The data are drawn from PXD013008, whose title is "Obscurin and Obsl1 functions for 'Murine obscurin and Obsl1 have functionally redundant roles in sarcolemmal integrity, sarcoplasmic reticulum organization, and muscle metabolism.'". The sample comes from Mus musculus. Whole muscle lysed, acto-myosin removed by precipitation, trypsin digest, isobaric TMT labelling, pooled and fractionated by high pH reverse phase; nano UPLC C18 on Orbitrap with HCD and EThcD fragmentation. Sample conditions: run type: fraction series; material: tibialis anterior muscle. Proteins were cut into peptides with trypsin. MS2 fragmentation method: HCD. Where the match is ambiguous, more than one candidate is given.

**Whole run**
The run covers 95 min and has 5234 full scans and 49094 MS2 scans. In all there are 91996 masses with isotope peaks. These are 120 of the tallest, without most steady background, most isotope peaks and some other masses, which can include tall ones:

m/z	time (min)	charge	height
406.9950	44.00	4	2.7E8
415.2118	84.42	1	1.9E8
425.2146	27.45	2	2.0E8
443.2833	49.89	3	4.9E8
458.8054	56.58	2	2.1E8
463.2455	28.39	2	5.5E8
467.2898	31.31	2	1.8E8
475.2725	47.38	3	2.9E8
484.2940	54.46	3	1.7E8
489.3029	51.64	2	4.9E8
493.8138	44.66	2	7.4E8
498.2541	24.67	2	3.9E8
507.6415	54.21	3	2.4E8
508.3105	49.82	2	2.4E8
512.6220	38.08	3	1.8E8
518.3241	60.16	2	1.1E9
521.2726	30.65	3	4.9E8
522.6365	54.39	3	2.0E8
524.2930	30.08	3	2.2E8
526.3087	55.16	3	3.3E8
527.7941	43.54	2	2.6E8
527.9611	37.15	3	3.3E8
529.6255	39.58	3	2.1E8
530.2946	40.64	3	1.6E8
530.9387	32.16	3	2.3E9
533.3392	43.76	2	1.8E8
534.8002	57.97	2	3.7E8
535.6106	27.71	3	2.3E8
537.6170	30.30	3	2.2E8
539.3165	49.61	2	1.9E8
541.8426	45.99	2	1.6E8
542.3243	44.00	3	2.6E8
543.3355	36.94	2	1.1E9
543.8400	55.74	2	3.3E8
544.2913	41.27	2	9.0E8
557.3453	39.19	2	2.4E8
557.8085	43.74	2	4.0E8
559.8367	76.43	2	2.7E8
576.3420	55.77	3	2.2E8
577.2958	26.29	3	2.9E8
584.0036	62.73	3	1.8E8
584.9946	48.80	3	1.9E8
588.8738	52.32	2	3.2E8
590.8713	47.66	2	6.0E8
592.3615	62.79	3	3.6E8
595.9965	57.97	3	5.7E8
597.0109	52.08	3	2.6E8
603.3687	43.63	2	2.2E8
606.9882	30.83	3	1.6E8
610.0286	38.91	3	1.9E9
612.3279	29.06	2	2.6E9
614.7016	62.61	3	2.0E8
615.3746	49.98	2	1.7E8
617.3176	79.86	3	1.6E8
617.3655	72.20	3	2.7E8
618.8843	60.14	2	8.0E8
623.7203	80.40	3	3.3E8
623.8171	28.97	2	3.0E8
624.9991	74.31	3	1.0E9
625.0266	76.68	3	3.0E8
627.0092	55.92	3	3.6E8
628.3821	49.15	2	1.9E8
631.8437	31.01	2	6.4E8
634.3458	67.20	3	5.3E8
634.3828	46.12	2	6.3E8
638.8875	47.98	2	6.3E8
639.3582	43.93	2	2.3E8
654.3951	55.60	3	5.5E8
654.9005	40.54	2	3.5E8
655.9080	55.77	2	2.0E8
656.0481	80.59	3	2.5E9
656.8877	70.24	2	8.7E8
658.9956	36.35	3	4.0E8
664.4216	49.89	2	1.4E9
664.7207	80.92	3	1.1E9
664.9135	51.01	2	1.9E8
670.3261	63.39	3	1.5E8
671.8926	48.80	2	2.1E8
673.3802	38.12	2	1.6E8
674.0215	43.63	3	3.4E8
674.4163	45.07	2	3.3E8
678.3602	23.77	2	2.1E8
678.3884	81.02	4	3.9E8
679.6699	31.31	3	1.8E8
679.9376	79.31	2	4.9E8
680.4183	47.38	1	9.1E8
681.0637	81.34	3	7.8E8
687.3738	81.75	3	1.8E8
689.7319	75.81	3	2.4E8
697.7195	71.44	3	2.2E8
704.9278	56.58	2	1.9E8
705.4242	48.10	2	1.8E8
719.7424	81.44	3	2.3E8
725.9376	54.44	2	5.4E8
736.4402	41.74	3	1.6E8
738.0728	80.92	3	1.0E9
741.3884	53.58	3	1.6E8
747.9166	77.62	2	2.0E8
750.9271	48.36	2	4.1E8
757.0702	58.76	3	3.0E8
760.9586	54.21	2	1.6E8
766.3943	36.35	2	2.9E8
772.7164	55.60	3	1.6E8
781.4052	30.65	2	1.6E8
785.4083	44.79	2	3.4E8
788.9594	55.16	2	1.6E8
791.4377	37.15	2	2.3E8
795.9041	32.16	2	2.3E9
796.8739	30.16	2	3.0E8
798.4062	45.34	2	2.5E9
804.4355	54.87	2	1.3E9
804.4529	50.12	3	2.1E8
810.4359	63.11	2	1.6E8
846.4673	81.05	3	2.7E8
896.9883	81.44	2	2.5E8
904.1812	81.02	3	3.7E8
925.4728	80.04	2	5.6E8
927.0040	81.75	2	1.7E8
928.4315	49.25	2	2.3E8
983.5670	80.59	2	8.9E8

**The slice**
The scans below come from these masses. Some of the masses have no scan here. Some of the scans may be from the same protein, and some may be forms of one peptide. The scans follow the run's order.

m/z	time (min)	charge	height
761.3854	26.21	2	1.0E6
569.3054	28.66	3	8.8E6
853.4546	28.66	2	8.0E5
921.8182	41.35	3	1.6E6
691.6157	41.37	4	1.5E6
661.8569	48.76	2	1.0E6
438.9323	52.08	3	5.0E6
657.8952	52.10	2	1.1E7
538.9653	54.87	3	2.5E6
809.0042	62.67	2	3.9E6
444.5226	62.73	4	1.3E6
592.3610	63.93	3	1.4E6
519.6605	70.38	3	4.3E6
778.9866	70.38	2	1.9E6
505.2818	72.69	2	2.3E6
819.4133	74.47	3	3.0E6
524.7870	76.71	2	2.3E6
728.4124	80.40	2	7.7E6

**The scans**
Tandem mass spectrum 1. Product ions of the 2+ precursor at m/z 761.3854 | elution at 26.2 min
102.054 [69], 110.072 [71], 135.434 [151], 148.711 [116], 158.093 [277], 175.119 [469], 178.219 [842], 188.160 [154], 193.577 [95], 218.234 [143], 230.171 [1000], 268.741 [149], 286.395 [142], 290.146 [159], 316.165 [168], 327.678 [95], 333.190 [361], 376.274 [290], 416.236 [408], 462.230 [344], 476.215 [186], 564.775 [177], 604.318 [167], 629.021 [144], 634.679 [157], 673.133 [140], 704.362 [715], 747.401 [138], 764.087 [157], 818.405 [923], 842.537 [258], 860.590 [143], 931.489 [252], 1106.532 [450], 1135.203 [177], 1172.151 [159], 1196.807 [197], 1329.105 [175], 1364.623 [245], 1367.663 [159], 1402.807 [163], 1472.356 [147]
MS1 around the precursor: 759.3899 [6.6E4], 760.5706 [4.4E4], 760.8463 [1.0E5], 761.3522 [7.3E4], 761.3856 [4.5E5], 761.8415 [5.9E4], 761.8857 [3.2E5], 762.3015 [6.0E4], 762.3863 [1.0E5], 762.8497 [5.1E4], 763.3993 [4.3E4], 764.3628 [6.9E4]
Ions assigned: y1+ +R at 175.119, y3+ +TG at 333.190, y4+ +E at 462.230, y6+ +LE at 704.362, y10+ at 1106.532, b2+ +(+229.16)-AD at 416.236, b4+ +TS at 604.318, b6+ +VD at 818.405, b7+ +L at 931.489, y1-NH3+ at 158.093, y3-NH3+ at 316.165, Imm-E at 102.054, tag ion at 230.171
Putative peptide: (+229.16)-ADTSVDLEETGR
Confidence: firm
Source protein: ATP synthase F(1) complex subunit alpha, mitochondrial (Atp5f1a, Q03265)

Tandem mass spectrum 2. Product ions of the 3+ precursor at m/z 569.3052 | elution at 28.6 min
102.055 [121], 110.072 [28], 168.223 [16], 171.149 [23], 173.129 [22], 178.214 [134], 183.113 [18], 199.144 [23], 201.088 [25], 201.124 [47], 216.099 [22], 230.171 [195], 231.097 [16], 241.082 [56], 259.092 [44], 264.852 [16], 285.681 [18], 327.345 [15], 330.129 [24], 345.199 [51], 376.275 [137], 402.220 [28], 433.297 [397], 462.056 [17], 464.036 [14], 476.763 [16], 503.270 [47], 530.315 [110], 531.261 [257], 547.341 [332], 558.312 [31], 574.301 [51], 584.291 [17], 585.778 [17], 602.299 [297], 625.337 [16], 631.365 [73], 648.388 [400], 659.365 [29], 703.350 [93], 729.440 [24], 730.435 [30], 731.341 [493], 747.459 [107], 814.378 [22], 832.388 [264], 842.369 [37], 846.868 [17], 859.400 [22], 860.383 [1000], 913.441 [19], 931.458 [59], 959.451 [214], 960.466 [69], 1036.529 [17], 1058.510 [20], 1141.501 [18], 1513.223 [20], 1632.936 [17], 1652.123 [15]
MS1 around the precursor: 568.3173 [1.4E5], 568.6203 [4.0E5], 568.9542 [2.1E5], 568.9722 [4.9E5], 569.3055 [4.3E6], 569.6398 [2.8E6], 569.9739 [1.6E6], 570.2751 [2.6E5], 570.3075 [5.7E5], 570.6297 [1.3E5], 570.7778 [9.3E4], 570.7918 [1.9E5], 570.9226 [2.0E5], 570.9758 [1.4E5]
Ions assigned: y1+ +K(+229.16) at 376.275, y2+ +G at 433.297, y3+ +N at 547.341, y4+ +T at 648.388, y5+ +V at 747.459, b1+ +(+229.16)-D at 345.199, b2+ +G at 402.220, b3+ +E at 531.261, b4+ +A at 602.299, b5+ +E at 731.341, b6+ +E at 860.383, b7+ +V at 959.451, b8+ +V at 1058.510, y3-NH3+ at 530.315, y4-NH3+ at 631.365, y5-H2O+ at 729.440, y5-NH3+ at 730.435, b4-H2O+ at 584.291, b6-H2O+ at 842.369, a3+ at 503.270, a4+ at 574.301, a5+ at 703.350, a6+ at 832.388, a7+ at 931.458, VV-CO internal at 171.149, VT-CO internal at 173.129, VT-H2O internal at 183.113, VV internal at 199.144, EA internal at 201.088, VT internal at 201.124, TN internal at 216.099, EE-CO internal at 231.097, EE-H2O internal at 241.082, EE internal at 259.092, EAE internal at 330.129, Imm-E at 102.055, tag ion at 230.171
Putative peptide: (+229.16)-DGEAEEVVTNGK(+229.16)
Confidence: firm
Source protein: Protein-arginine deiminase type-2 (Padi2, Q08642)

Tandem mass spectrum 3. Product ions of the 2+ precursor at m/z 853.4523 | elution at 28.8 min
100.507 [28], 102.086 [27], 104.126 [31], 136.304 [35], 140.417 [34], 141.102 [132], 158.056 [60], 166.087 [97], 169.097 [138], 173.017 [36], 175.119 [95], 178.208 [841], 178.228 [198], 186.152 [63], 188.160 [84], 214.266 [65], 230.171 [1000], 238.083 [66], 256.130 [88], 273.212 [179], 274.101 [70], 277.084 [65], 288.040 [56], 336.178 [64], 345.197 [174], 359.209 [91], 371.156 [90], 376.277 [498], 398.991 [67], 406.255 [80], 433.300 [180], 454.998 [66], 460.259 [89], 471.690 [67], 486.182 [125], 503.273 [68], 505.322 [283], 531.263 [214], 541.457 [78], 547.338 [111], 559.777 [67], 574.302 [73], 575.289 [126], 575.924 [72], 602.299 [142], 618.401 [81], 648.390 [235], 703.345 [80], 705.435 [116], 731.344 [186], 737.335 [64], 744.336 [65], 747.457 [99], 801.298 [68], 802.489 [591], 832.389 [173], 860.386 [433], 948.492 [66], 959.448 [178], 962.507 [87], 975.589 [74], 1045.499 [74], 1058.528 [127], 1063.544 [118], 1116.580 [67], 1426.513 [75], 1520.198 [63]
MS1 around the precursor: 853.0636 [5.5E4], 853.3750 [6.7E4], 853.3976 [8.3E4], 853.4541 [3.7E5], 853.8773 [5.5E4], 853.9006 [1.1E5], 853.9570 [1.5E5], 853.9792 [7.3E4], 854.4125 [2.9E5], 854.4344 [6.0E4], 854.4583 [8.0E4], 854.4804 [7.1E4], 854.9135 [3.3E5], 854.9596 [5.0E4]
The same neutral mass as scan 2, in a different charge state and at about the same time. Shared peaks include that scan's b6+, b7+, b8+, y1+, y2+, y3+, y4+ and y5+.
Ions assigned: y1+ +K(+229.16) at 376.277, y2+ +G at 433.300, y3+ +N at 547.338, y4+ +T at 648.390, y5+ +V at 747.457, b1+ +(+229.16)-D at 345.197, b3+ +GE at 531.263, b4+ +A at 602.299, b5+ +E at 731.344, b6+ +E at 860.386, b7+ +V at 959.448, b8+ +V at 1058.528, a3+ at 503.273, a4+ at 574.302, a5+ at 703.345, a6+ at 832.389, tag ion at 230.171
Putative peptide: (+229.16)-DGEAEEVVTNGK(+229.16)
Confidence: firm
Source protein: Protein-arginine deiminase type-2 (Padi2, Q08642)

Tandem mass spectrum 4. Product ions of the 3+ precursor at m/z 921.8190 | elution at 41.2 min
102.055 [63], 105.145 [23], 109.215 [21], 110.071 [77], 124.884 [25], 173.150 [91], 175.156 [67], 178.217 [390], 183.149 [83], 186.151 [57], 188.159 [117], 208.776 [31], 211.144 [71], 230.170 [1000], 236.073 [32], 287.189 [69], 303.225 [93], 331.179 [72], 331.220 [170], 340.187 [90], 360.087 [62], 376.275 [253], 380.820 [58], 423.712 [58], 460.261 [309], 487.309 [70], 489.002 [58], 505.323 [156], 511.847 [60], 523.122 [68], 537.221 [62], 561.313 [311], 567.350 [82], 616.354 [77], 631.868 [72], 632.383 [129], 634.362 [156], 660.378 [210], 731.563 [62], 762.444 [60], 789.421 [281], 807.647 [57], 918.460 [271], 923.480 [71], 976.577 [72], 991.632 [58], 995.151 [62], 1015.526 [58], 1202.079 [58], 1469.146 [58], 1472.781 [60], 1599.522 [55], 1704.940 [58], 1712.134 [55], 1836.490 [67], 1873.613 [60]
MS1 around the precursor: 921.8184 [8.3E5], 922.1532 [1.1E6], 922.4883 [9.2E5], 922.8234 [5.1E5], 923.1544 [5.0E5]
Ions assigned: y1+ +K(+229.16) at 376.275, y2+ +E at 505.323, y3+ +E at 634.362, y4+ +K(+229.16) at 991.632, y6++ +AA at 567.350, y7++ +E at 631.868, y12++ at 923.480, b1+ +(+229.16)-T at 331.220, b2+ +E at 460.261, b3+ +T at 561.313, b4+ +V at 660.378, b5+ +E at 789.421, b6+ +E at 918.460, b7+ +P at 1015.526, y2-H2O+ at 487.309, y3-H2O+ at 616.354, a1+ at 303.225, a4+ at 632.383, PL-CO internal at 183.149, PL internal at 211.144, EPL internal at 340.187, Imm-E at 102.055, tag ion at 230.170
Putative peptide: (+229.16)-TETVEEPLEEDEAAK(+229.16)EEK(+229.16)
Confidence: firm
Source protein: Endoplasmin (Hsp90b1, P08113)

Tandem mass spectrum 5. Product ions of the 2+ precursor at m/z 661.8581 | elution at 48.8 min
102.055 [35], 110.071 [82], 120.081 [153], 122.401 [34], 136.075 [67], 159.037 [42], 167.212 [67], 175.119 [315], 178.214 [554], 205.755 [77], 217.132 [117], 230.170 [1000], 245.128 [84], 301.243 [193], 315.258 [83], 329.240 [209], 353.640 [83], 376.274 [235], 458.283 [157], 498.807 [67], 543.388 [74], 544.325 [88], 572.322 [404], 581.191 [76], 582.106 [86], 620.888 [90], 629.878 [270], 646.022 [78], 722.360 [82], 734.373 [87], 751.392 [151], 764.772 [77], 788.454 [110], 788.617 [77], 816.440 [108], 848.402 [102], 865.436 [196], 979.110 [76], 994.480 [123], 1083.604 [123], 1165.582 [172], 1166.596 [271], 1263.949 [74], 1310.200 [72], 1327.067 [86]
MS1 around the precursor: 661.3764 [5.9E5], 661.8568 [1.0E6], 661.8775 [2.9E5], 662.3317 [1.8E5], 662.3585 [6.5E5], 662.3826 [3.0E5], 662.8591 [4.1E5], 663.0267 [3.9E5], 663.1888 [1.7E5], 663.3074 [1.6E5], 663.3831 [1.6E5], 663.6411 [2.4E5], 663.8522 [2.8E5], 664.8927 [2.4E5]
Ions assigned: y1+ +R at 175.119, y6+ at 751.392, y7+ +N at 865.436, y8+ +E at 994.480, b1+ +(+229.16)-V at 329.240, b2+ +E at 458.283, b3+ +N at 572.322, b5+ +PF at 816.440, y6-NH3+ at 734.373, y7-NH3+ at 848.402, a1+ at 301.243, a3+ at 544.325, a5+ at 788.454, Imm-E at 102.055, Imm-F at 120.081, tag ion at 230.170
Putative peptide: (+229.16)-VENPFFGQR
Confidence: firm
Source protein: Protein-arginine deiminase type-2 (Padi2, Q08642)

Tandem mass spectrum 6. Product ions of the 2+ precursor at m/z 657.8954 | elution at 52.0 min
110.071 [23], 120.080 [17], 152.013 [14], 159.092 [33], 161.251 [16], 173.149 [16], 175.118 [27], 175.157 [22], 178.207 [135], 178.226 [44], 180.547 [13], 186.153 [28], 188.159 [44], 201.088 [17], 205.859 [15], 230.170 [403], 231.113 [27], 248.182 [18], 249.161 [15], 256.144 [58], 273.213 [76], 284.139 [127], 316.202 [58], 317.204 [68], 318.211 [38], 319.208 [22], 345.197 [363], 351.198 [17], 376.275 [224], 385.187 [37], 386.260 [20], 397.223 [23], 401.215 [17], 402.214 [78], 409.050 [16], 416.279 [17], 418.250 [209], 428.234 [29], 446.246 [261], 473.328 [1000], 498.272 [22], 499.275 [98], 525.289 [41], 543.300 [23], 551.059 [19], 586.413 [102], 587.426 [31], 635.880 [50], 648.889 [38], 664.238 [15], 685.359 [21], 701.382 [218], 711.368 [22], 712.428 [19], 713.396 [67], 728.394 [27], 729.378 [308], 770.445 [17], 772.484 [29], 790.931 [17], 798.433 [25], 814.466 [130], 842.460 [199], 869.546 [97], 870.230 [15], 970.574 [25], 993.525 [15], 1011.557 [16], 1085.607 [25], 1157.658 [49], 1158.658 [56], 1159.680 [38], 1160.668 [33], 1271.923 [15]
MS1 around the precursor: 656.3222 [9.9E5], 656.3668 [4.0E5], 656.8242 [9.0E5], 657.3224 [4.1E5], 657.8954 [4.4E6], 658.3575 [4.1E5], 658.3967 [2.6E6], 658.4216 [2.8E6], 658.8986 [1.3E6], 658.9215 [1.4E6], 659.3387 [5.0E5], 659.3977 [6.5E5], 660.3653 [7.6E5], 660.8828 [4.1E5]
Ions assigned: y1+ +K(+229.16) at 376.275, y2+ +P at 473.328, y3+ +L at 586.413, y4+ +W at 772.484, y5+ +P at 869.546, b1+ +(+229.16)-D at 345.197, b2+ +T at 446.246, b3+ +P at 543.300, b4+ +W at 729.378, b5+ +L at 842.460, b2-H2O+ at 428.234, b3-H2O+ at 525.289, b4-H2O+ at 711.368, a1+ at 317.204, a2+ at 418.250, a4+ at 701.382, a5+ at 814.466, parent-H2O++ at 648.889, PW-CO internal at 256.144, PW internal at 284.139, TPW internal at 385.187, PWL internal at 397.223, TPWL internal at 498.272, Imm-W at 159.092, tag ion at 230.170
Putative peptide: (+229.16)-DTPWLPK(+229.16)
Confidence: firm
Source protein: Protein-arginine deiminase type-2 (Padi2, Q08642)

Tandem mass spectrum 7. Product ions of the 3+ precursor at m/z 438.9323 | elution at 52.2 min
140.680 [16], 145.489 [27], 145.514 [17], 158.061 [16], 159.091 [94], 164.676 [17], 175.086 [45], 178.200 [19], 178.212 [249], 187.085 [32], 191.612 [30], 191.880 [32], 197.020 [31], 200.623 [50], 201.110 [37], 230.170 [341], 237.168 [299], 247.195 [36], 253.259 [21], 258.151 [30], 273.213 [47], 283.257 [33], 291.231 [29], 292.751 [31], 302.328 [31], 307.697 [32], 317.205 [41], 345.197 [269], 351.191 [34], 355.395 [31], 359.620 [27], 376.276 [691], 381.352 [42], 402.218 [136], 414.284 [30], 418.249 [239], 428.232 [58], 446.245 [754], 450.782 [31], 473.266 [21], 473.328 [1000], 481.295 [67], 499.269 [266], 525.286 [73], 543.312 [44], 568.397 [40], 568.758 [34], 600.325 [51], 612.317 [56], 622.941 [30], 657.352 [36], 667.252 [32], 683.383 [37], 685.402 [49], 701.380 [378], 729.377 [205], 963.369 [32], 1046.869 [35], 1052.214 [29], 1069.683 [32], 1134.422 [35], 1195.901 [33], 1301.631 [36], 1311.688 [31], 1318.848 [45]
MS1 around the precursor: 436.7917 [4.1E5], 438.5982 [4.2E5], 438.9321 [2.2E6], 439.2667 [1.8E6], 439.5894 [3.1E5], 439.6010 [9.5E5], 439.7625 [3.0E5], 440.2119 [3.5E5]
Same neutral mass as scan 6, at another charge and at about the same time. Recurring here: that scan's b1+, b2+, b4+, y1+ and y2+.
Ions assigned: y1+ +K(+229.16) at 376.276, y2+ +P at 473.328, y2++ at 237.168, b1+ +(+229.16)-D at 345.197, b2+ +T at 446.245, b4+ +PW at 729.377, b2-H2O+ at 428.232, b3-H2O+ at 525.286, a1+ at 317.205, a2+ at 418.249, a4+ at 701.380, Imm-W at 159.091, tag ion at 230.170
Putative peptide: (+229.16)-DTPWLPK(+229.16)
Confidence: good
Source protein: Protein-arginine deiminase type-2 (Padi2, Q08642)

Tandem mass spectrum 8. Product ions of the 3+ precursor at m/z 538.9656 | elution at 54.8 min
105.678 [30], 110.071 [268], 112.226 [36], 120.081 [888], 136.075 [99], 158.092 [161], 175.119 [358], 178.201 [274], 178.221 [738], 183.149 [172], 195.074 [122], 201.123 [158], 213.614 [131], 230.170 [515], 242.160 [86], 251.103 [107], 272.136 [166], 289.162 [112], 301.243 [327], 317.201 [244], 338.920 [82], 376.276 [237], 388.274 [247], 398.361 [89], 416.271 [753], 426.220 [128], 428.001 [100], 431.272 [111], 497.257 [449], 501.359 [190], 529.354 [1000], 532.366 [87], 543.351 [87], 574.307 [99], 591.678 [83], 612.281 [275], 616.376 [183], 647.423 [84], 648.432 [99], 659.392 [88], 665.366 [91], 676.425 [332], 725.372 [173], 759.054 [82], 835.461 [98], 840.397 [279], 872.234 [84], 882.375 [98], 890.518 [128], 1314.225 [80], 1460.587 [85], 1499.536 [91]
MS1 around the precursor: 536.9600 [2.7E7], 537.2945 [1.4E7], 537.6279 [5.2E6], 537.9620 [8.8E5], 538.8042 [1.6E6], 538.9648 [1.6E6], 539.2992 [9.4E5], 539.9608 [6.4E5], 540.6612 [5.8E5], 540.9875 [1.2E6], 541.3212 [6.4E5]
Ions assigned: y1+ +R at 175.119, y2+ +N at 289.162, y3+ +H at 426.220, y3++ at 213.614, y4+ +A at 497.257, y5+ +D at 612.281, y6+ +L at 725.372, y7+ +D at 840.397, b1+ +(+229.16)-S at 317.201, b2+ +V at 416.271, b3+ +I at 529.354, b4+ +F at 676.425, b6+ +VD at 890.518, y1-NH3+ at 158.092, y2-NH3+ at 272.136, a2+ at 388.274, a3+ at 501.359, a4+ at 648.432, Imm-H at 110.071, Imm-F at 120.081, tag ion at 230.170
Putative peptide: (+229.16)-SVIFVDLDAHNR
Confidence: firm
Source protein: Phosphorylase b kinase regulatory subunit beta (Phkb, Q7TSH2)

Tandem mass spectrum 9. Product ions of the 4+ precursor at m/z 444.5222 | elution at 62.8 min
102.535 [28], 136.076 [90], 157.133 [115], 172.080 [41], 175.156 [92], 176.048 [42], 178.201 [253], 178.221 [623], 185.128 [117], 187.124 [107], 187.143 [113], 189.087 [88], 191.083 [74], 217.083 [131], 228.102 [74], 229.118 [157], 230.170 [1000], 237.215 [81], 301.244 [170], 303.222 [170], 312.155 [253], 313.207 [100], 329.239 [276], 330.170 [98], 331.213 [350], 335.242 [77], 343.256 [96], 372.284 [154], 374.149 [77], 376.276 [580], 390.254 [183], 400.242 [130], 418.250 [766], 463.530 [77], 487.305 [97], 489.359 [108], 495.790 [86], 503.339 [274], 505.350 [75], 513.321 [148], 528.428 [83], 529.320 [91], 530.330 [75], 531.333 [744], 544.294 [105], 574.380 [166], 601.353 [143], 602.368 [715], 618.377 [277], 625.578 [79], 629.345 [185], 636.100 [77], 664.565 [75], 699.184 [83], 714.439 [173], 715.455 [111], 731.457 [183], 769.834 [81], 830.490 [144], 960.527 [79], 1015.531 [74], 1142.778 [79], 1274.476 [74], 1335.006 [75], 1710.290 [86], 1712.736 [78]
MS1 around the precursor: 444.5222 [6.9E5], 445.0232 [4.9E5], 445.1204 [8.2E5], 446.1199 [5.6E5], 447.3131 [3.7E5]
Ions assigned: y1+ +K(+229.16) at 376.276, y3+ +NQ at 618.377, y4+ +I at 731.457, b1+ +(+229.16)-T at 331.213, b2+ +S at 418.250, b3+ +I at 531.333, b4+ +A at 602.368, b5+ +I at 715.455, b6+ +D at 830.490, y2-NH3+ at 487.305, y3-NH3+ at 601.353, y4-NH3+ at 714.439, b2-H2O+ at 400.242, b3-H2O+ at 513.321, a1+ at 303.222, a2+ at 390.254, a3+ at 503.339, a4+ at 574.380, IA-CO internal at 157.133, IA internal at 185.128, DT-CO internal at 189.087, DT internal at 217.083, ID internal at 229.118, tag ion at 230.170
Putative peptide: (+229.16)-TSIAIDTIINQK(+229.16)
Confidence: firm
Source protein: ATP synthase F(1) complex subunit alpha, mitochondrial (Atp5f1a, Q03265)

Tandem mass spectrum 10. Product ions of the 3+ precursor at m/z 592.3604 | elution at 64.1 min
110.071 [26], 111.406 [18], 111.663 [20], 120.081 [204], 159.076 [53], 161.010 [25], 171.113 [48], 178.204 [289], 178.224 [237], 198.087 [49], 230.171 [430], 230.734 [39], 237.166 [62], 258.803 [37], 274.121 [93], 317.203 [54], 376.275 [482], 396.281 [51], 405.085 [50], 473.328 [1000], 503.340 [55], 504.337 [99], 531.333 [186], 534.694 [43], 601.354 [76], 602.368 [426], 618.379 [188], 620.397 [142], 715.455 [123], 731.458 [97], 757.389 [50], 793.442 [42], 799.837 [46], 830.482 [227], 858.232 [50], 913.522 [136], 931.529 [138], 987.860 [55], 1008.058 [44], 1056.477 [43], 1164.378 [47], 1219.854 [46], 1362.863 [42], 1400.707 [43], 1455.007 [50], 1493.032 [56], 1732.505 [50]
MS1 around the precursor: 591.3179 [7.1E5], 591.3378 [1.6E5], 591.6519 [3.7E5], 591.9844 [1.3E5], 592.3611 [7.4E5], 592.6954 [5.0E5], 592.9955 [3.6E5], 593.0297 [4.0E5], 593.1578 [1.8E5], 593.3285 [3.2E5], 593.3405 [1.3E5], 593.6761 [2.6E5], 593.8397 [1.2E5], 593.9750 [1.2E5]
Same neutral mass as scan 9, in a different charge state. The peaks in common include scan 9's b3+, b4+, b5+, b6+, y1+, y3+ and y4+.
Ions assigned: y1+ +K(+229.16) at 376.275, y2+ +Q at 504.337, y3+ +N at 618.379, y4+ +I at 731.458, b3+ +(+229.16)-TSI at 531.333, b4+ +A at 602.368, b5+ +I at 715.455, b6+ +D at 830.482, b7+ +T at 931.529, y3-NH3+ at 601.354, b7-H2O+ at 913.522, a3+ at 503.340, tag ion at 230.171
Putative peptide: (+229.16)-TSIAIDTIINQK(+229.16)
Confidence: firm
Source protein: ATP synthase F(1) complex subunit alpha, mitochondrial (Atp5f1a, Q03265)

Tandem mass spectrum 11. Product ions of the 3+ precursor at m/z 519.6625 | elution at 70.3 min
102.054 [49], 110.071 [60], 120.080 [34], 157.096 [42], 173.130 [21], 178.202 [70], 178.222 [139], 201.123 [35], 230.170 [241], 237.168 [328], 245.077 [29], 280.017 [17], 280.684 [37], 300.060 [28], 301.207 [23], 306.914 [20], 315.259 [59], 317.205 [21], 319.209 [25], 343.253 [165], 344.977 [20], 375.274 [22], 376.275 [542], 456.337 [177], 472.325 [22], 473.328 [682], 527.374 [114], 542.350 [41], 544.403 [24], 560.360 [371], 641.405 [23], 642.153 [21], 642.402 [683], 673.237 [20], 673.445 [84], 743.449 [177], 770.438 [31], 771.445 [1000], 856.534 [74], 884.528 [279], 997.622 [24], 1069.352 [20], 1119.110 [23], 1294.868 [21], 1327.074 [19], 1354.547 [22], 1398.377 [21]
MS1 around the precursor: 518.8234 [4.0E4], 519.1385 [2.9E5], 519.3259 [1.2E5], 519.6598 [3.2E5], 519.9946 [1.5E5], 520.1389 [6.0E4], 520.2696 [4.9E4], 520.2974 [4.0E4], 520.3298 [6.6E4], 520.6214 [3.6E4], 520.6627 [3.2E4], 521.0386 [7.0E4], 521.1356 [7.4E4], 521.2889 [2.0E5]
Ions assigned: y1+ +K(+229.16) at 376.275, y2+ +P at 473.328, y2++ at 237.168, y3+ +S at 560.360, y3++ at 280.684, y4+ +I at 673.445, b1+ +(+229.16)-L at 343.253, b2+ +L at 456.337, b3+ +A at 527.374, b4+ +D at 642.402, b5+ +E at 771.445, b6+ +L at 884.528, y3-H2O+ at 542.350, a1+ at 315.259, a5+ at 743.449, a6+ at 856.534, IS-CO internal at 173.130, IS internal at 201.123, DE internal at 245.077, Imm-E at 102.054, tag ion at 230.170
Putative peptide: (+229.16)-LLADELISPK(+229.16)
Confidence: firm
Source protein: Phosphorylase b kinase regulatory subunit beta (Phkb, Q7TSH2)

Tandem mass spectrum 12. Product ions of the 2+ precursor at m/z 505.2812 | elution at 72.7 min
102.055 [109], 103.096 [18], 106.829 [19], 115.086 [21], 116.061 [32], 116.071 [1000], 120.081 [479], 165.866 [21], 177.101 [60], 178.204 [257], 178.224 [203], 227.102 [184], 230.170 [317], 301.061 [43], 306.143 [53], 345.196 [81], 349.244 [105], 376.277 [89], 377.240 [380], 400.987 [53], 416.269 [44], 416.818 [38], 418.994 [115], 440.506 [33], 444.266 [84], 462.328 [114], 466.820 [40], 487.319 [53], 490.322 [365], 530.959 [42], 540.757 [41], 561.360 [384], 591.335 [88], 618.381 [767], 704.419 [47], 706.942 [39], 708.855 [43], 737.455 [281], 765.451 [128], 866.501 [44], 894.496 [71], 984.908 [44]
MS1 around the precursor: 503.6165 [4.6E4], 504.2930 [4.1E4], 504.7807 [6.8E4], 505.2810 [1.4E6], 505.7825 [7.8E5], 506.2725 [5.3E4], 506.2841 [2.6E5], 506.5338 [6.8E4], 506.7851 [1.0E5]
Ions assigned: y1+ +P at 116.071, b1+ +(+229.16)-F at 377.240, b2+ +L at 490.322, b3+ +A at 561.360, b4+ +G at 618.381, b5+ +F at 765.451, b6+ +E at 894.496, y2-H2O+ at 227.102, a1+ at 349.244, a2+ at 462.328, a5+ at 737.455, a6+ at 866.501, Imm-E at 102.055, Imm-F at 120.081, tag ion at 230.170
Putative peptide: (+229.16)-FLAGFEP
Confidence: firm
Source protein: ATP synthase F(1) complex subunit alpha, mitochondrial (Atp5f1a, Q03265)

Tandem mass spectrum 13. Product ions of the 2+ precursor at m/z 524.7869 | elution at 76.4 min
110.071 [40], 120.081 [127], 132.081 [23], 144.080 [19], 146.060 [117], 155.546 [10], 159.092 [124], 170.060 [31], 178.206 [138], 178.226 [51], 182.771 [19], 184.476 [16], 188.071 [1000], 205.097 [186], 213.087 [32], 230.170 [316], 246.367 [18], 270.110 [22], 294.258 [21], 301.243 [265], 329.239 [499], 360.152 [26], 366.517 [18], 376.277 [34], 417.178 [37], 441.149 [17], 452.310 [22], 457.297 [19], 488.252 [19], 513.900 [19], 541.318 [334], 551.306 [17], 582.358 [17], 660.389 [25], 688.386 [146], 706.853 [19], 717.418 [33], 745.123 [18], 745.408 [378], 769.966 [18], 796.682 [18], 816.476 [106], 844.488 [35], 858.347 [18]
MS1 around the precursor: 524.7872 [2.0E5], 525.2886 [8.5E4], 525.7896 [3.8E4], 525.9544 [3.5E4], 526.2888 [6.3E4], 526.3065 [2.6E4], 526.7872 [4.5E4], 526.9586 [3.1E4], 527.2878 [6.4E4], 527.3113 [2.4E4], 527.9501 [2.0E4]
Ions assigned: y1+ +W at 205.097, b1+ +(+229.16)-V at 329.239, b3+ +PD at 541.318, b4+ +F at 688.386, b5+ +G at 745.408, a1+ at 301.243, a4+ at 660.389, a5+ at 717.418, PD internal at 213.087, PDFG internal at 417.178, Imm-F at 120.081, Imm-W at 159.092, tag ion at 230.170
Putative peptide: (+229.16)-VPDFGVW
Confidence: good
Source protein: Phosphorylase b kinase regulatory subunit beta (Phkb, Q7TSH2)

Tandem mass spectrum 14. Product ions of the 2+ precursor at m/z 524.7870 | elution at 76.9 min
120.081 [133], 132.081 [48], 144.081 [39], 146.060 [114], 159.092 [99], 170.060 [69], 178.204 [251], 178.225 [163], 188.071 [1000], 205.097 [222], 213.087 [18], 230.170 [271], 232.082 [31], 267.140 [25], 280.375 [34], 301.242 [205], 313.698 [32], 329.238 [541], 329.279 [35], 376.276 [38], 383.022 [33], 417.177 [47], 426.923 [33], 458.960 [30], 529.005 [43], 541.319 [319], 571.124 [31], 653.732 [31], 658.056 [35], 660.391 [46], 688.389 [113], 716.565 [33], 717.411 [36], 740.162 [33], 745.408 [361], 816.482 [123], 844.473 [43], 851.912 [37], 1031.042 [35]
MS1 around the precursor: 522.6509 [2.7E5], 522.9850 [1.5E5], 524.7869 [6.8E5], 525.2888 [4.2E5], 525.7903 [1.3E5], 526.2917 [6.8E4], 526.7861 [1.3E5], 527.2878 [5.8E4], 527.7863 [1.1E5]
Same precursor as scan 13. Recurring here: that scan's b1+, b3+, b4+, b5+ and y1+.
Ions assigned: y1+ +W at 205.097, b1+ +(+229.16)-V at 329.238, b3+ +PD at 541.319, b4+ +F at 688.389, b5+ +G at 745.408, b6+ +V at 844.473, a1+ at 301.242, a4+ at 660.391, a5+ at 717.411, a6+ at 816.482, PD internal at 213.087, PDFG internal at 417.177, Imm-F at 120.081, Imm-W at 159.092, tag ion at 230.170
Putative peptide: (+229.16)-VPDFGVW
Confidence: good
Source protein: Phosphorylase b kinase regulatory subunit beta (Phkb, Q7TSH2)

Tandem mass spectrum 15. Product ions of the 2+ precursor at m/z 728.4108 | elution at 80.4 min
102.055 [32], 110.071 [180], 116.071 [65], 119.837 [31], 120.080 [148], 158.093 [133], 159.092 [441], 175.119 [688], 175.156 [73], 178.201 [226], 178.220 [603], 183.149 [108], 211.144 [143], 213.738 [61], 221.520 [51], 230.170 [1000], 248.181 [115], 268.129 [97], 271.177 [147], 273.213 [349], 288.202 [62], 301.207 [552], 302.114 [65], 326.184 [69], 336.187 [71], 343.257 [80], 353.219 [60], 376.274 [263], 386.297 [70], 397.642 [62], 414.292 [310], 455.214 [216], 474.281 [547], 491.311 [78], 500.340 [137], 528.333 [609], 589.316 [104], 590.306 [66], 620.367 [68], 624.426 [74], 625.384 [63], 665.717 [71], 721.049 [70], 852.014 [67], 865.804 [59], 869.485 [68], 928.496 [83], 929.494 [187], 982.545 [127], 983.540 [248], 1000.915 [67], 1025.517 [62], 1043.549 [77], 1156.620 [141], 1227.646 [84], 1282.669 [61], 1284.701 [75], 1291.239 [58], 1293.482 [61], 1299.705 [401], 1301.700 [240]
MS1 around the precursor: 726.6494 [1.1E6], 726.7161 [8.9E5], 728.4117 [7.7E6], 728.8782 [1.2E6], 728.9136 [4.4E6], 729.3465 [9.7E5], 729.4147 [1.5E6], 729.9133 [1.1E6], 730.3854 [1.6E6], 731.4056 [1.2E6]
Ions assigned: y1+ +R at 175.119, y2+ +L at 288.202, y3+ +W at 474.281, y4+ +D at 589.316, y7+ +PLE at 928.496, b1+ +(+229.16)-A at 301.207, b2+ +L at 414.292, b3+ +N at 528.333, b4+ +P at 625.384, b7+ +LED at 982.545, y1-NH3+ at 158.093, y2-NH3+ at 271.177, y8-NH3+ at 1025.517, a1+ at 273.213, a2+ at 386.297, a3+ at 500.340, PL-CO internal at 183.149, PL internal at 211.144, DW internal at 302.114, PLED internal at 455.214, Imm-E at 102.055, Imm-W at 159.092, tag ion at 230.170
Putative peptide: (+229.16)-ALNPLEDWLR
Confidence: firm
Source protein: Valine--tRNA ligase (Vars1, Q9Z1Q9)

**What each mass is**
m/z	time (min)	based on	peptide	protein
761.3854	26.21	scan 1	(+229.16)-ADTSVDLEETGR	Atp5f1a
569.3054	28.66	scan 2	(+229.16)-DGEAEEVVTNGK(+229.16)	Padi2
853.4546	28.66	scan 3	(+229.16)-DGEAEEVVTNGK(+229.16)	Padi2
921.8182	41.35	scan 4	(+229.16)-TETVEEPLEEDEAAK(+229.16)EEK(+229.16)	Hsp90b1
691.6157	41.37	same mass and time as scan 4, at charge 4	(+229.16)-TETVEEPLEEDEAAK(+229.16)EEK(+229.16)	Hsp90b1
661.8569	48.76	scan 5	(+229.16)-VENPFFGQR	Padi2
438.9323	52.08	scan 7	(+229.16)-DTPWLPK(+229.16)	Padi2
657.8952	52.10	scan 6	(+229.16)-DTPWLPK(+229.16)	Padi2
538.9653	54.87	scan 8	(+229.16)-SVIFVDLDAHNR	Phkb
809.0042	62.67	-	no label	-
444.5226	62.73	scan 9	(+229.16)-TSIAIDTIINQK(+229.16)	Atp5f1a
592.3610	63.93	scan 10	(+229.16)-TSIAIDTIINQK(+229.16)	Atp5f1a
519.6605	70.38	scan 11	(+229.16)-LLADELISPK(+229.16)	Phkb
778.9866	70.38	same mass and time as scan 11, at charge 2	(+229.16)-LLADELISPK(+229.16)	Phkb
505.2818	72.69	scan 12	(+229.16)-FLAGFEP	Atp5f1a
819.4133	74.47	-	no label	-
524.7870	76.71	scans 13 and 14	(+229.16)-VPDFGVW	Phkb
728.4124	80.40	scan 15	(+229.16)-ALNPLEDWLR	Vars1

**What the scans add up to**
- Scans 1, 9, 10 and 12: 3 peptides of ATP synthase F(1) complex subunit alpha, mitochondrial (Atp5f1a, Q03265). These scans cover residues 62-73, 219-230 and 547-553 of its 553 residues.
- Scans 2, 3, 5, 6 and 7: 3 peptides of Protein-arginine deiminase type-2 (Padi2, Q08642). These scans cover residues 63-74, 166-172 and 225-233 of its 673 residues.
- Scans 8, 11, 13 and 14: 3 peptides of Phosphorylase b kinase regulatory subunit beta (Phkb, Q7TSH2). These scans cover residues 207-213, 255-266 and 445-454 of its 1085 residues.